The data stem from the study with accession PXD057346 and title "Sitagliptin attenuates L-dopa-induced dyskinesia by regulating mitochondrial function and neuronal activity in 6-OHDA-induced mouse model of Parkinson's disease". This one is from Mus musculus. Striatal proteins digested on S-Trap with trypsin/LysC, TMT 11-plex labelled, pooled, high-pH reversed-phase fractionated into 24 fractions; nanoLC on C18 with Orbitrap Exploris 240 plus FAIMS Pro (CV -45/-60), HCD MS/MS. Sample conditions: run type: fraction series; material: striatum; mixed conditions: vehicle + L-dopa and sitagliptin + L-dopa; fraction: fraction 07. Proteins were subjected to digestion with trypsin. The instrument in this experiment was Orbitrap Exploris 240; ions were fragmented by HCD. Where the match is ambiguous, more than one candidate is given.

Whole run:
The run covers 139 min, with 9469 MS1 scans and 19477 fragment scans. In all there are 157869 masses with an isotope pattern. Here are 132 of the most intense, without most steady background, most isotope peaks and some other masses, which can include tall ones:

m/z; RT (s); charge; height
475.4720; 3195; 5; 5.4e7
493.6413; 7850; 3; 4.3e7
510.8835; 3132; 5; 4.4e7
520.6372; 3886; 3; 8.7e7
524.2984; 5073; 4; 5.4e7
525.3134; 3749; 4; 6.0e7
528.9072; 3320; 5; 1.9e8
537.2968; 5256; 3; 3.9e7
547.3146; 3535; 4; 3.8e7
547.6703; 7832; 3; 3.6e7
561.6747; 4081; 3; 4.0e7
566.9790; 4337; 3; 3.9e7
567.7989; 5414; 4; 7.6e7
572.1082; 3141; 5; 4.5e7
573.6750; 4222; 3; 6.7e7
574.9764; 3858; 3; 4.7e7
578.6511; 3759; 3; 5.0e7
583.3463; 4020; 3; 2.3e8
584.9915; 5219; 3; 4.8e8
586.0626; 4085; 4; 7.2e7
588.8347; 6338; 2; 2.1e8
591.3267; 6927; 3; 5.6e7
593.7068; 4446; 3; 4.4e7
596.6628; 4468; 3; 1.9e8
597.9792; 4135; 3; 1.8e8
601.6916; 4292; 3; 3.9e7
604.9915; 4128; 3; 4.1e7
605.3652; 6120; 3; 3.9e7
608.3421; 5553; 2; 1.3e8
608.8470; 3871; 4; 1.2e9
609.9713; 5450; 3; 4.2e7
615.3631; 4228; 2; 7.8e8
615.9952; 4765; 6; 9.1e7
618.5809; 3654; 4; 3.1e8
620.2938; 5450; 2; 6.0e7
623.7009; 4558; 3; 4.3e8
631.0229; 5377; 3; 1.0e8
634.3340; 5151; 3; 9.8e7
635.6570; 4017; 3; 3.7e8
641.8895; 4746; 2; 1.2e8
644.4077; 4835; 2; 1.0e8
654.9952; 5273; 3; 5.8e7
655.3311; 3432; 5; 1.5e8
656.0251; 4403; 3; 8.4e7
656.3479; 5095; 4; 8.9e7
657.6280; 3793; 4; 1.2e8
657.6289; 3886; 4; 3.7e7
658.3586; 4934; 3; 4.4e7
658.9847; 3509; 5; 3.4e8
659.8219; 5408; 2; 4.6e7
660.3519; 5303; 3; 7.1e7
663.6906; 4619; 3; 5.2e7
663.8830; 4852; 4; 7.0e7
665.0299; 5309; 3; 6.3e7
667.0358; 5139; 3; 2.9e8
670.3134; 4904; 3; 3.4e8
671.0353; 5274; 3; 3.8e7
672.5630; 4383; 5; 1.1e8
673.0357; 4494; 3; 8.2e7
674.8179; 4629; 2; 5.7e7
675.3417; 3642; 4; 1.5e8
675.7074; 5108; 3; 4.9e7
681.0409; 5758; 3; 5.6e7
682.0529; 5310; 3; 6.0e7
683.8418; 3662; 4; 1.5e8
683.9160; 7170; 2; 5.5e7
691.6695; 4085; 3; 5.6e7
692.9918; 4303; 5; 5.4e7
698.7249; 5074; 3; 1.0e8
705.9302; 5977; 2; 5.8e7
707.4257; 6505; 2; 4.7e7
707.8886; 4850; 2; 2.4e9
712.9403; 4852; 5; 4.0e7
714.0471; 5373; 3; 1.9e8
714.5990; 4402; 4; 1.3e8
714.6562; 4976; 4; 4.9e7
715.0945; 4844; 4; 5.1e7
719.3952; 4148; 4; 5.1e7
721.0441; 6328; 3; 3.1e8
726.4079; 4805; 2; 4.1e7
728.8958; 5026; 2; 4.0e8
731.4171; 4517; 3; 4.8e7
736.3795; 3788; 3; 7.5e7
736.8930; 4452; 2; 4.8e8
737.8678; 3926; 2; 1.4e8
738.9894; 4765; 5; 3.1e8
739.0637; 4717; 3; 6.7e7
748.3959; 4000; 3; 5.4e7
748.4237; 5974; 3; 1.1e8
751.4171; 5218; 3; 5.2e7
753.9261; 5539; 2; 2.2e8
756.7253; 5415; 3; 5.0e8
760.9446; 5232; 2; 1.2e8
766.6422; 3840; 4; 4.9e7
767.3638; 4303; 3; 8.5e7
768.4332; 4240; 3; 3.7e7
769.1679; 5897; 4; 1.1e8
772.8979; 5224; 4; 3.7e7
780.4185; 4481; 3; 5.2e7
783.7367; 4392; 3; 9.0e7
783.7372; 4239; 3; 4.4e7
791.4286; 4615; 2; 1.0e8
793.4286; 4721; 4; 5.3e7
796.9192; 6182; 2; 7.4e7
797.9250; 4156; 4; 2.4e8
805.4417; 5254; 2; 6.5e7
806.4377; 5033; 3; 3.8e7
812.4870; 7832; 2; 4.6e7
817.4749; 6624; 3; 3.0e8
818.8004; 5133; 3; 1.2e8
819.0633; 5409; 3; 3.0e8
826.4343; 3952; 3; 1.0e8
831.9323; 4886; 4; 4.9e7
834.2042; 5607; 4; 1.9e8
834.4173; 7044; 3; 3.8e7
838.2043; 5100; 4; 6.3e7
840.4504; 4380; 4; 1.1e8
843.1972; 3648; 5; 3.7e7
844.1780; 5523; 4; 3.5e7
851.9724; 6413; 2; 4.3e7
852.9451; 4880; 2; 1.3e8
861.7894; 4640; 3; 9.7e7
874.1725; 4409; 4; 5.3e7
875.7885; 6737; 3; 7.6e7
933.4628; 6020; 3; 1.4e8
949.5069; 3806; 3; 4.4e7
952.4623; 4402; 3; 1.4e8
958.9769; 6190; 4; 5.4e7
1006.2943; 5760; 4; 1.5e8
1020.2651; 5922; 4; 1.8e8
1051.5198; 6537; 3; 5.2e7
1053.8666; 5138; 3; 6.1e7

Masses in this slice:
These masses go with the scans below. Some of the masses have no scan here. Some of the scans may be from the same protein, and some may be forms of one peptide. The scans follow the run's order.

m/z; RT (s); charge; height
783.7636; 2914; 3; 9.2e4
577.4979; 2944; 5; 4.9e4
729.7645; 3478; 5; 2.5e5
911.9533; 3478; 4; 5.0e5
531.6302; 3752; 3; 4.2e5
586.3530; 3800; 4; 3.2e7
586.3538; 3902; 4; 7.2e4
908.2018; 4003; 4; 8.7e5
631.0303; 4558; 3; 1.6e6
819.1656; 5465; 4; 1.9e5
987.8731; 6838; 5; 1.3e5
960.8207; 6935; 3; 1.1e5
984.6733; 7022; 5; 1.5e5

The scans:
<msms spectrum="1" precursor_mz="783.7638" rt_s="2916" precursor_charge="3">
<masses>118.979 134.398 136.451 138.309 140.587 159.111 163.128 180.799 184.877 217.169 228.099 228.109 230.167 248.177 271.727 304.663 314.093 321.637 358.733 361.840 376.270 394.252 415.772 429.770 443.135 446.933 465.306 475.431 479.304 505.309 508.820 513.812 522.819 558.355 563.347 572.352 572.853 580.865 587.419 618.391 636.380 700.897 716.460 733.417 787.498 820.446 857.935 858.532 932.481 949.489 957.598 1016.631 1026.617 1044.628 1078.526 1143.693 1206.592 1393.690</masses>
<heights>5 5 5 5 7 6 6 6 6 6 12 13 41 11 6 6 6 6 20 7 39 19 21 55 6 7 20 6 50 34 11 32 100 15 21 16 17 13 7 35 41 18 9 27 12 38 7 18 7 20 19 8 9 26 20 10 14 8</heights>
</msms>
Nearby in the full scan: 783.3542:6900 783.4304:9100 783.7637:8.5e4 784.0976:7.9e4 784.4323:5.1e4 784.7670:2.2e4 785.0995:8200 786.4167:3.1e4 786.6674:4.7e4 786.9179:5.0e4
Annotation:
| m/z | ion |
|---|---|
| 376.270 | y1 |
| 505.309 | y2 |
| 618.391 | y3 |
| 733.417 | y4 |
| 820.446 | y5 |
| 949.489 | y6 |
| 1078.526 | y7 |
| 1206.592 | y8 |
| 587.419 | b1 |
| 716.460 | b2 |
| 358.733 | b2²⁺ |
| 787.498 | b3 |
| 394.252 | b3²⁺ |
| 858.532 | b4 |
| 429.770 | b4²⁺ |
| 957.598 | b5 |
| 479.304 | b5²⁺ |
| 1044.628 | b6 |
| 522.819 | b6²⁺ |
| 1143.693 | b7 |
| 572.352 | b7²⁺ |
| 636.380 | b8²⁺ |
| 700.897 | b9²⁺ |
| 1026.617 | b6-H2O |
| 513.812 | b6-H2O²⁺ |
| 563.347 | b7-H2O²⁺ |
| 857.935 | b12-NH3²⁺ |
| 1016.631 | a6 |
| 230.167 | intact tag |
| 572.853 | b7²⁺+i |
Candidates, best first:
1. [+229.1629]-K[+229.1629]EAAVSVQEESDLEK[+229.1629] [99%]
Protein: Cytoplasmic dynein 1 intermediate chain 2 (Dync1i2, O88487)

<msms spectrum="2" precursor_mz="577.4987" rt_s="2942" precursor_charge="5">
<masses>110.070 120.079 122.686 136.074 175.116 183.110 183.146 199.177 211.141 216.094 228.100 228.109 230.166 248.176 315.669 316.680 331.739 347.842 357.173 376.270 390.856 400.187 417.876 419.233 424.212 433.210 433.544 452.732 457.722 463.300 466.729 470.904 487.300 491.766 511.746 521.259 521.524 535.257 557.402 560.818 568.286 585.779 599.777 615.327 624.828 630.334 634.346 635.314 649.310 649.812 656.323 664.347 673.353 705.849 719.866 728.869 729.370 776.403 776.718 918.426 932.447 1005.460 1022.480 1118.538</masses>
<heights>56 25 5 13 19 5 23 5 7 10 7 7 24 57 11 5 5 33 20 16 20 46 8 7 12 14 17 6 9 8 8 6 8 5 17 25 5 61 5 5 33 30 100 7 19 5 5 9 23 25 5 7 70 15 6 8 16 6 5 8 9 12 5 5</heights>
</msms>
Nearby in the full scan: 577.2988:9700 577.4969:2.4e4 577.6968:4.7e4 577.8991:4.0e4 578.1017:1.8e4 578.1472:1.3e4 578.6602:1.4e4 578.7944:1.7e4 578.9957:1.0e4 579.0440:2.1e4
Annotation:
| m/z | ion |
|---|---|
| 175.116 | y1 |
| 419.233 | y3 |
| 316.680 | y5²⁺ |
| 1022.480 | y9 |
| 511.746 | y9²⁺ |
| 568.286 | y10²⁺ |
| 624.828 | y11²⁺ |
| 673.353 | y12²⁺ |
| 630.334 | b3 |
| 315.669 | b3²⁺ |
| 932.447 | b6 |
| 466.729 | b6²⁺ |
| 535.257 | b7²⁺ |
| 357.173 | b7³⁺ |
| 599.777 | b8²⁺ |
| 400.187 | b8³⁺ |
| 649.310 | b9²⁺ |
| 433.210 | b9³⁺ |
| 705.849 | b10²⁺ |
| 470.904 | b10³⁺ |
| 615.327 | y5-NH3 |
| 918.426 | y8-NH3 |
| 1005.460 | y9-NH3 |
| 1118.538 | y10-NH3 |
| 664.347 | y12-H2O²⁺ |
| 728.869 | y13-NH3²⁺ |
| 457.722 | b6-H2O²⁺ |
| 183.146 | int(PL-CO) |
| 211.141 | int(PL) |
| 216.094 | int(QS) |
| 110.070 | H immonium |
| 120.079 | F immonium |
| 230.166 | intact tag |
| 433.544 | b9³⁺+i |
| 649.812 | b9²⁺+i |
Candidates, best first:
1. [+229.1629]-REDQSSHEVLQPLLSSSEGRPFR [99%]
Protein: HECT domain E3 ubiquitin protein ligase 4 (Hectd4, E9Q2E4)

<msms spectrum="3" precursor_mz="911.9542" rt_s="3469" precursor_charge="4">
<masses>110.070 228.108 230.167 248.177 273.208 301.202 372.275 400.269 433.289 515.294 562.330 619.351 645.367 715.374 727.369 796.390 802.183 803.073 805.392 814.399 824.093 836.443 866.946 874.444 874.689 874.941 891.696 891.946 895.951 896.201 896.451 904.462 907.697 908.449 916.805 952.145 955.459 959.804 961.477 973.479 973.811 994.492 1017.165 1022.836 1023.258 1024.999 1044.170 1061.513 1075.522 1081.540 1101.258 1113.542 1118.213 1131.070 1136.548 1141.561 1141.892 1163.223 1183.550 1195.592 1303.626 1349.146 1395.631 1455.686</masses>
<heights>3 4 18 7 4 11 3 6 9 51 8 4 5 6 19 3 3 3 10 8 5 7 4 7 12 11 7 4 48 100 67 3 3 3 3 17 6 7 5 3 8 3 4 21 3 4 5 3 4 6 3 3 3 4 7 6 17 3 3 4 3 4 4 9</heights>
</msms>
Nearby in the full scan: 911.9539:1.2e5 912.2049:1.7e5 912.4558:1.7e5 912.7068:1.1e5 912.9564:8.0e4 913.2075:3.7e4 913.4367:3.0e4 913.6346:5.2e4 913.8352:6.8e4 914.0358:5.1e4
Annotation:
| m/z | ion |
|---|---|
| 433.289 | y2 |
| 562.330 | y3 |
| 973.479 | y25³⁺ |
| 1044.170 | y27³⁺ |
| 301.202 | b1 |
| 400.269 | b2 |
| 515.294 | b3 |
| 727.369 | b5 |
| 814.399 | b6 |
| 955.459 | b17²⁺ |
| 803.073 | b21³⁺ |
| 645.367 | y4-CH4SO |
| 805.392 | y5-CH4SO |
| 904.462 | y6-CH4SO |
| 961.477 | y7-CH4SO |
| 1075.522 | y8-CH4SO |
| 1303.626 | y10-CH4SO |
| 796.390 | b6-H2O |
| 1024.999 | b18-NH3²⁺ |
| 1081.540 | b19-NH3²⁺ |
| 1131.070 | b20-NH3²⁺ |
| 1195.592 | b21-NH3²⁺ |
| 273.208 | a1 |
| 372.275 | a2 |
| 895.951 | parent-CH4SO⁴⁺ |
| 907.697 | parent-NH3⁴⁺ |
| 230.167 | intact tag |
| 896.201 | parent-CH4SO⁴⁺+i |
| 896.451 | parent-CH4SO⁴⁺+2i |
| 973.811 | y25³⁺+i |
Candidates, best first:
1. [+229.1629]-AVDPDSPAEASGLRAQDRIVEVNGVC[+57.0215]M[+15.9949]EGK[+229.1629] [90%]
Protein: Na(+)/H(+) exchange regulatory cofactor NHE-RF1 (Nherf1, P70441)

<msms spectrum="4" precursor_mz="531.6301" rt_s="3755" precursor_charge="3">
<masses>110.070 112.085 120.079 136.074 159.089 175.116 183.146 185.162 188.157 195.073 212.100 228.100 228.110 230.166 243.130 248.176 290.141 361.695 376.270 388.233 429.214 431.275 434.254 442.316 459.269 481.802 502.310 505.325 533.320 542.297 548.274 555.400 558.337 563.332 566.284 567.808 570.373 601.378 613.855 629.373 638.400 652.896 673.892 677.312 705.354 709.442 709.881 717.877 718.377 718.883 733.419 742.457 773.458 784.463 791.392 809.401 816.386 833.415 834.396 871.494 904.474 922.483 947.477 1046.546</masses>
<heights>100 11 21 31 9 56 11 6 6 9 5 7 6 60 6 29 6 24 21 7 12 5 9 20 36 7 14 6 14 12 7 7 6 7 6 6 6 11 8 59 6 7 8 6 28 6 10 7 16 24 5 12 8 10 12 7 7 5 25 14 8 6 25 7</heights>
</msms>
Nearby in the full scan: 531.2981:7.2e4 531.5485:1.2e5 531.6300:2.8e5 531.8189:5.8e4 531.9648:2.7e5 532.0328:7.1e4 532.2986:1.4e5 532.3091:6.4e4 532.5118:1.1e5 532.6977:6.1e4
Annotation:
| m/z | ion |
|---|---|
| 175.116 | y1 |
| 290.141 | y2 |
| 361.695 | y5²⁺ |
| 567.808 | y9²⁺ |
| 388.233 | b2 |
| 459.269 | b3 |
| 629.373 | b5 |
| 742.457 | b6 |
| 871.494 | b7 |
| 709.881 | b11²⁺ |
| 429.214 | y3-NH3 |
| 542.297 | y4-NH3 |
| 705.354 | y5-NH3 |
| 833.415 | y6-H2O |
| 834.396 | y6-NH3 |
| 947.477 | y7-NH3 |
| 1046.546 | y8-NH3 |
| 431.275 | a3 |
| 601.378 | a5 |
| 548.274 | int(YLRD) |
| 112.085 | R-NH3 immonium |
| 136.074 | Y immonium |
| 230.166 | intact tag |
Candidates, best first:
1. [+229.1629]-GTAAVLEYLRDR [99%]
Protein: Leucine-rich repeat-containing protein 40 (Lrrc40, Q9CRC8)

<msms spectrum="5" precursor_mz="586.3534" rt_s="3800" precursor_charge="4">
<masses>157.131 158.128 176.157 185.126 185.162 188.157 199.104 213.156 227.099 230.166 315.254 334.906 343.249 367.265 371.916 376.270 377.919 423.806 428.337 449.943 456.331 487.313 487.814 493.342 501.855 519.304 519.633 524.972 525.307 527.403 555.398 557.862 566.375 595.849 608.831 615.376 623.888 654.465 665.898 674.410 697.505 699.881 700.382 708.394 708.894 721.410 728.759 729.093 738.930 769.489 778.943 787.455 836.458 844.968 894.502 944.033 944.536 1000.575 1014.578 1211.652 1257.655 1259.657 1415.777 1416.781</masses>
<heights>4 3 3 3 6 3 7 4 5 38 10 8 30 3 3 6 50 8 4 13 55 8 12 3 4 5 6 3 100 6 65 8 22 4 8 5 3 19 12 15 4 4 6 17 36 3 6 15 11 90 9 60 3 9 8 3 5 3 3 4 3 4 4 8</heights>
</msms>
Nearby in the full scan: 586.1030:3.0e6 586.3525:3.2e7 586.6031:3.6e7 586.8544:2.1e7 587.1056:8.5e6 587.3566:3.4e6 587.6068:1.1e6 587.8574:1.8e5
Annotation:
| m/z | ion |
|---|---|
| 376.270 | y1 |
| 367.265 | y2²⁺ |
| 423.806 | y3²⁺ |
| 501.855 | y4²⁺ |
| 334.906 | y4³⁺ |
| 566.375 | y5²⁺ |
| 377.919 | y5³⁺ |
| 623.888 | y6²⁺ |
| 674.410 | y7²⁺ |
| 449.943 | y7³⁺ |
| 738.930 | y8²⁺ |
| 787.455 | y9²⁺ |
| 525.307 | y9³⁺ |
| 844.968 | y10²⁺ |
| 894.502 | y11²⁺ |
| 944.033 | y12²⁺ |
| 1000.575 | y13²⁺ |
| 343.249 | b1 |
| 456.331 | b2 |
| 555.398 | b3 |
| 654.465 | b4 |
| 769.489 | b5 |
| 1211.652 | b9 |
| 493.342 | y4-NH3²⁺ |
| 557.862 | y5-NH3²⁺ |
| 615.376 | y6-NH3²⁺ |
| 665.898 | y7-NH3²⁺ |
| 778.943 | y9-NH3²⁺ |
| 836.458 | y10-NH3²⁺ |
| 315.254 | a1 |
| 428.337 | a2 |
| 527.403 | a3 |
| 185.162 | int(LV-CO) |
| 199.104 | int(PE-CO) |
| 213.156 | int(LV) |
| 227.099 | int(PE) |
| 230.166 | intact tag |
| 944.536 | y12²⁺+i |
Candidates, best first:
1. [+229.1629]-LLVVDPETDERLK[+229.1629]K[+229.1629] [99%]
Protein: Na(+)/H(+) exchange regulatory cofactor NHE-RF1 (Nherf1, P70441)

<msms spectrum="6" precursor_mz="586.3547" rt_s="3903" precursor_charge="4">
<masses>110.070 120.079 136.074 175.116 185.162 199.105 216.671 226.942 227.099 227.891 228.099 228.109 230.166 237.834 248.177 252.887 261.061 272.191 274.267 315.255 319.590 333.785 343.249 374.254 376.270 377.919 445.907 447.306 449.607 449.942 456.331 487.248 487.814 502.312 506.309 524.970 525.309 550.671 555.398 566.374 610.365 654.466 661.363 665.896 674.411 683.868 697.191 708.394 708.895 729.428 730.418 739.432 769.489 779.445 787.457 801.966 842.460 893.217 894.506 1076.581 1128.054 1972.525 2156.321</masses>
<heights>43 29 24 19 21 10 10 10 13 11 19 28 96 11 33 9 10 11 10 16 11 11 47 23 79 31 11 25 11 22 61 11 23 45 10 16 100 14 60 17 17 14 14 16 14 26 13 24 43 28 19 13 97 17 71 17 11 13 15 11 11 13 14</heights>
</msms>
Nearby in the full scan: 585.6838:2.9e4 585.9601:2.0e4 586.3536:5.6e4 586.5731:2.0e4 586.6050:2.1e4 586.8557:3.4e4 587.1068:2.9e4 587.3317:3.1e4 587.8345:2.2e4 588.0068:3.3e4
The same precursor as scan 5, but 2 min later. The peaks in common include that scan's y1, y5²⁺, y5³⁺, y7²⁺, y7³⁺, y9²⁺, y9³⁺ and y11²⁺.
Annotation:
| m/z | ion |
|---|---|
| 376.270 | y1 |
| 566.374 | y5²⁺ |
| 377.919 | y5³⁺ |
| 674.411 | y7²⁺ |
| 449.942 | y7³⁺ |
| 787.457 | y9²⁺ |
| 525.309 | y9³⁺ |
| 894.506 | y11²⁺ |
| 343.249 | b1 |
| 456.331 | b2 |
| 555.398 | b3 |
| 654.466 | b4 |
| 769.489 | b5 |
| 665.896 | y7-NH3²⁺ |
| 730.418 | y8-NH3²⁺ |
| 315.255 | a1 |
| 199.105 | int(PE-CO) |
| 227.099 | int(PE) |
| 230.166 | intact tag |
Candidates, best first:
1. [+229.1629]-LLVVDPETDERLK[+229.1629]K[+229.1629] [99%]
Protein: Na(+)/H(+) exchange regulatory cofactor NHE-RF1 (Nherf1, P70441)

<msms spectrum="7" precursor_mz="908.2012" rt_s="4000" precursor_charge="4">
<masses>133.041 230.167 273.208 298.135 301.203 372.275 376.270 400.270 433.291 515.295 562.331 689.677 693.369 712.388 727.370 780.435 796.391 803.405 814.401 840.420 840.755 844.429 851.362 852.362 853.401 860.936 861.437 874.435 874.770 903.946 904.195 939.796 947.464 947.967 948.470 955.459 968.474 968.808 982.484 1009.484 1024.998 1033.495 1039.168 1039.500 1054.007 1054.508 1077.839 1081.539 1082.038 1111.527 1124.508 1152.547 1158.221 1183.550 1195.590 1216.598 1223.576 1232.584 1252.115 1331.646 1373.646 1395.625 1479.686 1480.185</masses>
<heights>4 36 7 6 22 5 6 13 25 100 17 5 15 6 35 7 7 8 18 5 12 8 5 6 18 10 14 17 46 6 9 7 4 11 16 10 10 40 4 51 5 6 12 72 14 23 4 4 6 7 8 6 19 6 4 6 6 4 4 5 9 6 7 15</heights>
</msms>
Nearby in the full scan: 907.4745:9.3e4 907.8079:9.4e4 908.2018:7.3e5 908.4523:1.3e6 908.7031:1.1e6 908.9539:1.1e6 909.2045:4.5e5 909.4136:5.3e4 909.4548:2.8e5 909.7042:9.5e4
Against scan 3, the neutral mass is about 15.01 Da lighter. Recurring here: that scan's b1, b2, b3, b5, b6, b17²⁺, y2 and y3. Moved by the same mass, divided by the ion's charge: scan 3's y25³⁺ to 968.474, y27³⁺ to 1039.168.
Annotation:
| m/z | ion |
|---|---|
| 376.270 | y1 |
| 433.291 | y2 |
| 562.331 | y3 |
| 693.369 | y4 |
| 853.401 | y5 |
| 1009.484 | y7 |
| 1124.508 | y8 |
| 1223.576 | y9 |
| 860.936 | y13²⁺ |
| 982.484 | y15²⁺ |
| 840.420 | y21³⁺ |
| 968.474 | y25³⁺ |
| 1039.168 | y27³⁺ |
| 301.203 | b1 |
| 400.270 | b2 |
| 515.295 | b3 |
| 727.370 | b5 |
| 814.401 | b6 |
| 1111.527 | b9 |
| 955.459 | b17²⁺ |
| 874.435 | b23³⁺ |
| 796.391 | b6-H2O |
| 1024.998 | b18-NH3²⁺ |
| 1081.539 | b19-NH3²⁺ |
| 1195.590 | b21-NH3²⁺ |
| 273.208 | a1 |
| 372.275 | a2 |
| 903.946 | parent-NH3⁴⁺ |
| 298.135 | int(PAE) |
| 133.041 | C(cam) immonium |
| 230.167 | intact tag |
| 840.755 | y21³⁺+i |
| 861.437 | y13²⁺+i |
| 874.770 | b23³⁺+i |
| 904.195 | parent-NH3⁴⁺+i |
| 1082.038 | b19-NH3²⁺+i |
Candidates, best first:
1. [+229.1629]-AVDPDSPAEASGLRAQDRIVEVN[+0.9840]GVC[+57.0215]MEGK[+229.1629] [98%]
Protein: Na(+)/H(+) exchange regulatory cofactor NHE-RF1 (Nherf1, P70441)

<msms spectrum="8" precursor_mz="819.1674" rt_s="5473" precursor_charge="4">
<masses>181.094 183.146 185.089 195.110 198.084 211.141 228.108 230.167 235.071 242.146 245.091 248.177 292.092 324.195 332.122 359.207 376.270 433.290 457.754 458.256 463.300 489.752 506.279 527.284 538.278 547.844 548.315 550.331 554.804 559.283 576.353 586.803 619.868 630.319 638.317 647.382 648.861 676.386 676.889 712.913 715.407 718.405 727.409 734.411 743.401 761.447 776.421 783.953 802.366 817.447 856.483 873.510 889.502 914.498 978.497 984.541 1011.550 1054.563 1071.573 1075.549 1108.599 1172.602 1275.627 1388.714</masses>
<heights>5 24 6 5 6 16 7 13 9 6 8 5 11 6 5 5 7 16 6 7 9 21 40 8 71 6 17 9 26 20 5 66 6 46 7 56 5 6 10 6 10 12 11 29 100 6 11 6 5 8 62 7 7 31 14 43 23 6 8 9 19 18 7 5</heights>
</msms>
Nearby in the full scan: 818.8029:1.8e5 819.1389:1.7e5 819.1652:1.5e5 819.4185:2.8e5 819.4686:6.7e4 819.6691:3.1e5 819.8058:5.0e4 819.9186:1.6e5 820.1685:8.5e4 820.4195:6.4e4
Annotation:
| m/z | ion |
|---|---|
| 376.270 | y1 |
| 463.300 | y2 |
| 550.331 | y3 |
| 647.382 | y4 |
| 324.195 | y4²⁺ |
| 734.411 | y5 |
| 978.497 | y7 |
| 489.752 | y7²⁺ |
| 1075.549 | y8 |
| 538.278 | y8²⁺ |
| 1172.602 | y9 |
| 586.803 | y9²⁺ |
| 359.207 | b1 |
| 559.283 | b3 |
| 630.319 | b4 |
| 743.401 | b5 |
| 856.483 | b6 |
| 984.541 | b7 |
| 1071.573 | b8 |
| 1275.627 | b10 |
| 1388.714 | b11 |
| 817.447 | y6-CH4SO |
| 914.498 | y7-CH4SO |
| 457.754 | y7-CH4SO²⁺ |
| 1011.550 | y8-CH4SO |
| 506.279 | y8-CH4SO²⁺ |
| 1108.599 | y9-CH4SO |
| 554.804 | y9-CH4SO²⁺ |
| 715.407 | a5 |
| 183.146 | int(PI-CO) |
| 185.089 | int(SP) |
| 195.110 | int(PP) |
| 211.141 | int(PI) |
| 235.071 | int(SM[+15.9949]) |
| 242.146 | int(LQ) |
| 245.091 | int(PM[+15.9949]) |
| 292.092 | int(SM[+15.9949]G) |
| 332.122 | int(PM[+15.9949]S) |
| 230.167 | intact tag |
| 458.256 | y7-CH4SO²⁺+i |
Candidates, best first:
1. [+229.1629]-EAEALLQSM[+15.9949]GLTTDSPIVPPPM[+15.9949]SPSSK[+229.1629] [99%]
Protein: Cytoplasmic dynein 1 intermediate chain 2 (Dync1i2, O88487)

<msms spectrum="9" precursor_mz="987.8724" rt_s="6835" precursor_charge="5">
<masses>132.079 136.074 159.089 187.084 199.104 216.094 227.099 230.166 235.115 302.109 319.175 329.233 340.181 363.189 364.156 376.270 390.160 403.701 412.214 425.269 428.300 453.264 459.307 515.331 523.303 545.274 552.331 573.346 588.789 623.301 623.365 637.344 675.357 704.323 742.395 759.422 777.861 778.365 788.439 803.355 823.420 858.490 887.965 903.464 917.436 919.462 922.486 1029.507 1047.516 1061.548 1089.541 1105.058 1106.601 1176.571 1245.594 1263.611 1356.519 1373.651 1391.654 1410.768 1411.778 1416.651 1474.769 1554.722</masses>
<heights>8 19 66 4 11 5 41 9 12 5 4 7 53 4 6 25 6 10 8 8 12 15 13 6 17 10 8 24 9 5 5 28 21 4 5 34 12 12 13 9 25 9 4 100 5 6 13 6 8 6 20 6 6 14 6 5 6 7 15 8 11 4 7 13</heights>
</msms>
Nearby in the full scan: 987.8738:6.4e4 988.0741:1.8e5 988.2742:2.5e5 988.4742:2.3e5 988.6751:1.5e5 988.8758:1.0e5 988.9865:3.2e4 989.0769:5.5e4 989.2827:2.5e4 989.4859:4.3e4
Annotation:
| m/z | ion |
|---|---|
| 376.270 | y1 |
| 523.303 | y2 |
| 637.344 | y3 |
| 319.175 | y3²⁺ |
| 823.420 | y4 |
| 412.214 | y4²⁺ |
| 922.486 | y5 |
| 1106.601 | y7 |
| 1474.769 | y11 |
| 919.462 | y14²⁺ |
| 329.233 | b1 |
| 428.300 | b2 |
| 515.331 | b3 |
| 675.357 | b4 |
| 788.439 | b5 |
| 903.464 | b6 |
| 1089.541 | b7 |
| 1176.571 | b8 |
| 1263.611 | b9 |
| 1391.654 | b10 |
| 1554.722 | b11 |
| 459.307 | y2-CH4SO |
| 573.346 | y3-CH4SO |
| 759.422 | y4-CH4SO |
| 403.701 | y4-NH3²⁺ |
| 858.490 | y5-CH4SO |
| 1410.768 | y11-CH4SO |
| 1245.594 | b9-H2O |
| 1373.651 | b10-H2O |
| 1061.548 | a7 |
| 199.104 | int(PE-CO) |
| 216.094 | int(SQ) |
| 227.099 | int(PE) |
| 235.115 | int(PH) |
| 302.109 | int(DW) |
| 340.181 | int(PEL) |
| 364.156 | int(PHE) |
| 390.160 | int(YPE) |
| 453.264 | int(PELL) |
| 552.331 | int(PELLV) |
| 623.365 | int(PELLVA) |
| 136.074 | Y immonium |
| 159.089 | W immonium |
| 230.166 | intact tag |
| 1411.778 | y11-CH4SO+i |
Candidates, best first:
1. [+229.1629]-VVSC[+57.0215]LDWSSQYPELLVASYNNNEEAPHEPDGVALVWNM[+15.9949]K[+229.1629] [90%]
Protein: Cytoplasmic dynein 1 intermediate chain 2 (Dync1i2, O88487)

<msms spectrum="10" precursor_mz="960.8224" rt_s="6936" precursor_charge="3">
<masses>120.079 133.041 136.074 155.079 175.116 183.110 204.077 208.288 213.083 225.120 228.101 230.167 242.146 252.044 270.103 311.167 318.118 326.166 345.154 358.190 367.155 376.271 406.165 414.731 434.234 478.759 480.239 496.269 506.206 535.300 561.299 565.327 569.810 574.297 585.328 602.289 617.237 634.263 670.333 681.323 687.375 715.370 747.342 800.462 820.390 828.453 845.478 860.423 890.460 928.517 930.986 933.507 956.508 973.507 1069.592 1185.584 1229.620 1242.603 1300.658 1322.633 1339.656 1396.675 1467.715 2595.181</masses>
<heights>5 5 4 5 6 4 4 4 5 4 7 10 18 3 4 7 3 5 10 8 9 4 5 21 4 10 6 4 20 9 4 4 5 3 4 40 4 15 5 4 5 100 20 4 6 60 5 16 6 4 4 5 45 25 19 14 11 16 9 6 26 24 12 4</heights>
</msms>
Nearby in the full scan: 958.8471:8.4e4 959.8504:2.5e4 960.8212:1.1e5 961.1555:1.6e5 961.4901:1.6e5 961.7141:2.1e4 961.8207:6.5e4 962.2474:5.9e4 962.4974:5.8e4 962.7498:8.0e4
Annotation:
| m/z | ion |
|---|---|
| 175.116 | y1 |
| 506.206 | y5 |
| 634.263 | y6 |
| 747.342 | y7 |
| 860.423 | y8 |
| 973.507 | y9 |
| 1185.584 | y11 |
| 1242.603 | y12 |
| 1339.656 | y13 |
| 670.333 | y13²⁺ |
| 1396.675 | y14 |
| 1467.715 | y15 |
| 602.289 | b4 |
| 715.370 | b5 |
| 828.453 | b6 |
| 956.508 | b7 |
| 1069.592 | b8 |
| 1229.620 | b9 |
| 1300.658 | b10 |
| 318.118 | y2-NH3 |
| 617.237 | y6-NH3 |
| 1322.633 | y13-NH3 |
| 574.297 | a4 |
| 687.375 | a5 |
| 800.462 | a6 |
| 928.517 | a7 |
| 155.079 | int(GP) |
| 213.083 | int(PD) |
| 242.146 | int(LQ) |
| 270.103 | int(GPD) |
| 326.166 | int(PDL) |
| 345.154 | int(LC[+57.0215]A) |
| 367.155 | int(PGPD) |
| 480.239 | int(PGPDL) |
| 133.041 | C(cam) immonium |
| 230.167 | intact tag |
Candidates, best first:
1. [+229.1629]-GDAELLQLC[+57.0215]ALAGPGPDLLLQGGGC[+57.0215]R [99%]
Protein: Proline-rich transmembrane protein 4 (Prrt4, B2RU40)

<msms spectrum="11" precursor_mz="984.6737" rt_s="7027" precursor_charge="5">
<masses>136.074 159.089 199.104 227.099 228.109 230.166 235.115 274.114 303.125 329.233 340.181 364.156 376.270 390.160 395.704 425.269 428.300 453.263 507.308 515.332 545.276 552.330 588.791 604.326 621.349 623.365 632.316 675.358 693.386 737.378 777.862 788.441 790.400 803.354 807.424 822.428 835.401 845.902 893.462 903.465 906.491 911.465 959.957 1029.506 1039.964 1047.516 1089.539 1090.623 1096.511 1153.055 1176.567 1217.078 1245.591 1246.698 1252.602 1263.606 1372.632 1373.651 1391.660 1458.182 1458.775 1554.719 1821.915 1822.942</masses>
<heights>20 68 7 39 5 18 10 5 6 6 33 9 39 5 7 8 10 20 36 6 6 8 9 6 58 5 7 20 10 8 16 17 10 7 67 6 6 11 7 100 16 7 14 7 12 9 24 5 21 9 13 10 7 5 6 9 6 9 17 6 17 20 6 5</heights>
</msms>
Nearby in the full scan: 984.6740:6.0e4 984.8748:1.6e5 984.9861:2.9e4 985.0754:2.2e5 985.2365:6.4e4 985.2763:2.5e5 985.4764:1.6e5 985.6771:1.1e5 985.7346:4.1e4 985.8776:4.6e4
Relative to scan 9, this peptide measures about 15.99 Da lighter. The peaks in common include that scan's b5, b6, b7, b8, b9, b10, b11 and y1. Moved by the same mass: scan 9's y2 to 507.308, y3 to 621.349, y4 to 807.424, y5 to 906.491, y11 to 1458.775.
Annotation:
| m/z | ion |
|---|---|
| 376.270 | y1 |
| 507.308 | y2 |
| 621.349 | y3 |
| 807.424 | y4 |
| 906.491 | y5 |
| 1246.698 | y9 |
| 1458.775 | y11 |
| 1821.915 | y14 |
| 911.465 | y14²⁺ |
| 329.233 | b1 |
| 428.300 | b2 |
| 515.332 | b3 |
| 675.358 | b4 |
| 788.441 | b5 |
| 903.465 | b6 |
| 1089.539 | b7 |
| 1176.567 | b8 |
| 1263.606 | b9 |
| 1391.660 | b10 |
| 1554.719 | b11 |
| 604.326 | y3-NH3 |
| 790.400 | y4-NH3 |
| 395.704 | y4-NH3²⁺ |
| 1245.591 | b9-H2O |
| 1373.651 | b10-H2O |
| 199.104 | int(PE-CO) |
| 227.099 | int(PE) |
| 235.115 | int(PH) |
| 274.114 | int(WS) |
| 303.125 | int(SSQ) |
| 340.181 | int(PEL) |
| 364.156 | int(PHE) |
| 390.160 | int(YPE) |
| 453.263 | int(PELL) |
| 552.330 | int(PELLV) |
| 623.365 | int(PELLVA) |
| 136.074 | Y immonium |
| 159.089 | W immonium |
| 230.166 | intact tag |
Candidates, best first:
1. [+229.1629]-VVSC[+57.0215]LDWSSQYPELLVASYNNNEEAPHEPDGVALVWNMK[+229.1629] [99%]
Protein: Cytoplasmic dynein 1 intermediate chain 2 (Dync1i2, O88487)

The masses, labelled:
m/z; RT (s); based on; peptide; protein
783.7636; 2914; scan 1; [+229.1629]-K[+229.1629]EAAVSVQEESDLEK[+229.1629]; Dync1i2
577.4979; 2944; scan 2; [+229.1629]-REDQSSHEVLQPLLSSSEGRPFR; Hectd4
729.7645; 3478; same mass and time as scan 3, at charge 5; [+229.1629]-AVDPDSPAEASGLRAQDRIVEVNGVC[+57.0215]M[+15.9949]EGK[+229.1629]; Nherf1
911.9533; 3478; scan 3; [+229.1629]-AVDPDSPAEASGLRAQDRIVEVNGVC[+57.0215]M[+15.9949]EGK[+229.1629]; Nherf1
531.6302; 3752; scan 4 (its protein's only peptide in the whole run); [+229.1629]-GTAAVLEYLRDR; Lrrc40 (rests on one peptide)
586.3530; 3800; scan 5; [+229.1629]-LLVVDPETDERLK[+229.1629]K[+229.1629]; Nherf1
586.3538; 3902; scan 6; [+229.1629]-LLVVDPETDERLK[+229.1629]K[+229.1629]; Nherf1
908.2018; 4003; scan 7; [+229.1629]-AVDPDSPAEASGLRAQDRIVEVN[+0.9840]GVC[+57.0215]MEGK[+229.1629]; Nherf1
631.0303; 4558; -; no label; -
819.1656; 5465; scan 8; [+229.1629]-EAEALLQSM[+15.9949]GLTTDSPIVPPPM[+15.9949]SPSSK[+229.1629]; Dync1i2
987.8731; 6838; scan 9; [+229.1629]-VVSC[+57.0215]LDWSSQYPELLVASYNNNEEAPHEPDGVALVWNM[+15.9949]K[+229.1629]; Dync1i2
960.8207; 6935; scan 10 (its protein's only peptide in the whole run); [+229.1629]-GDAELLQLC[+57.0215]ALAGPGPDLLLQGGGC[+57.0215]R; Prrt4 (rests on one peptide)
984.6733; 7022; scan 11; [+229.1629]-VVSC[+57.0215]LDWSSQYPELLVASYNNNEEAPHEPDGVALVWNMK[+229.1629]; Dync1i2

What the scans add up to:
- Scans 1, 8, 9 and 11: 3 peptides of Cytoplasmic dynein 1 intermediate chain 2 (Dync1i2, O88487). These scans cover residues 41-55, 59-85 and 255-293 of its 612 residues.
- Scans 3, 5, 6 and 7: 2 peptides of Na(+)/H(+) exchange regulatory cofactor NHE-RF1 (Nherf1, P70441). These scans cover residues 88-101 and 176-205 of its 355 residues.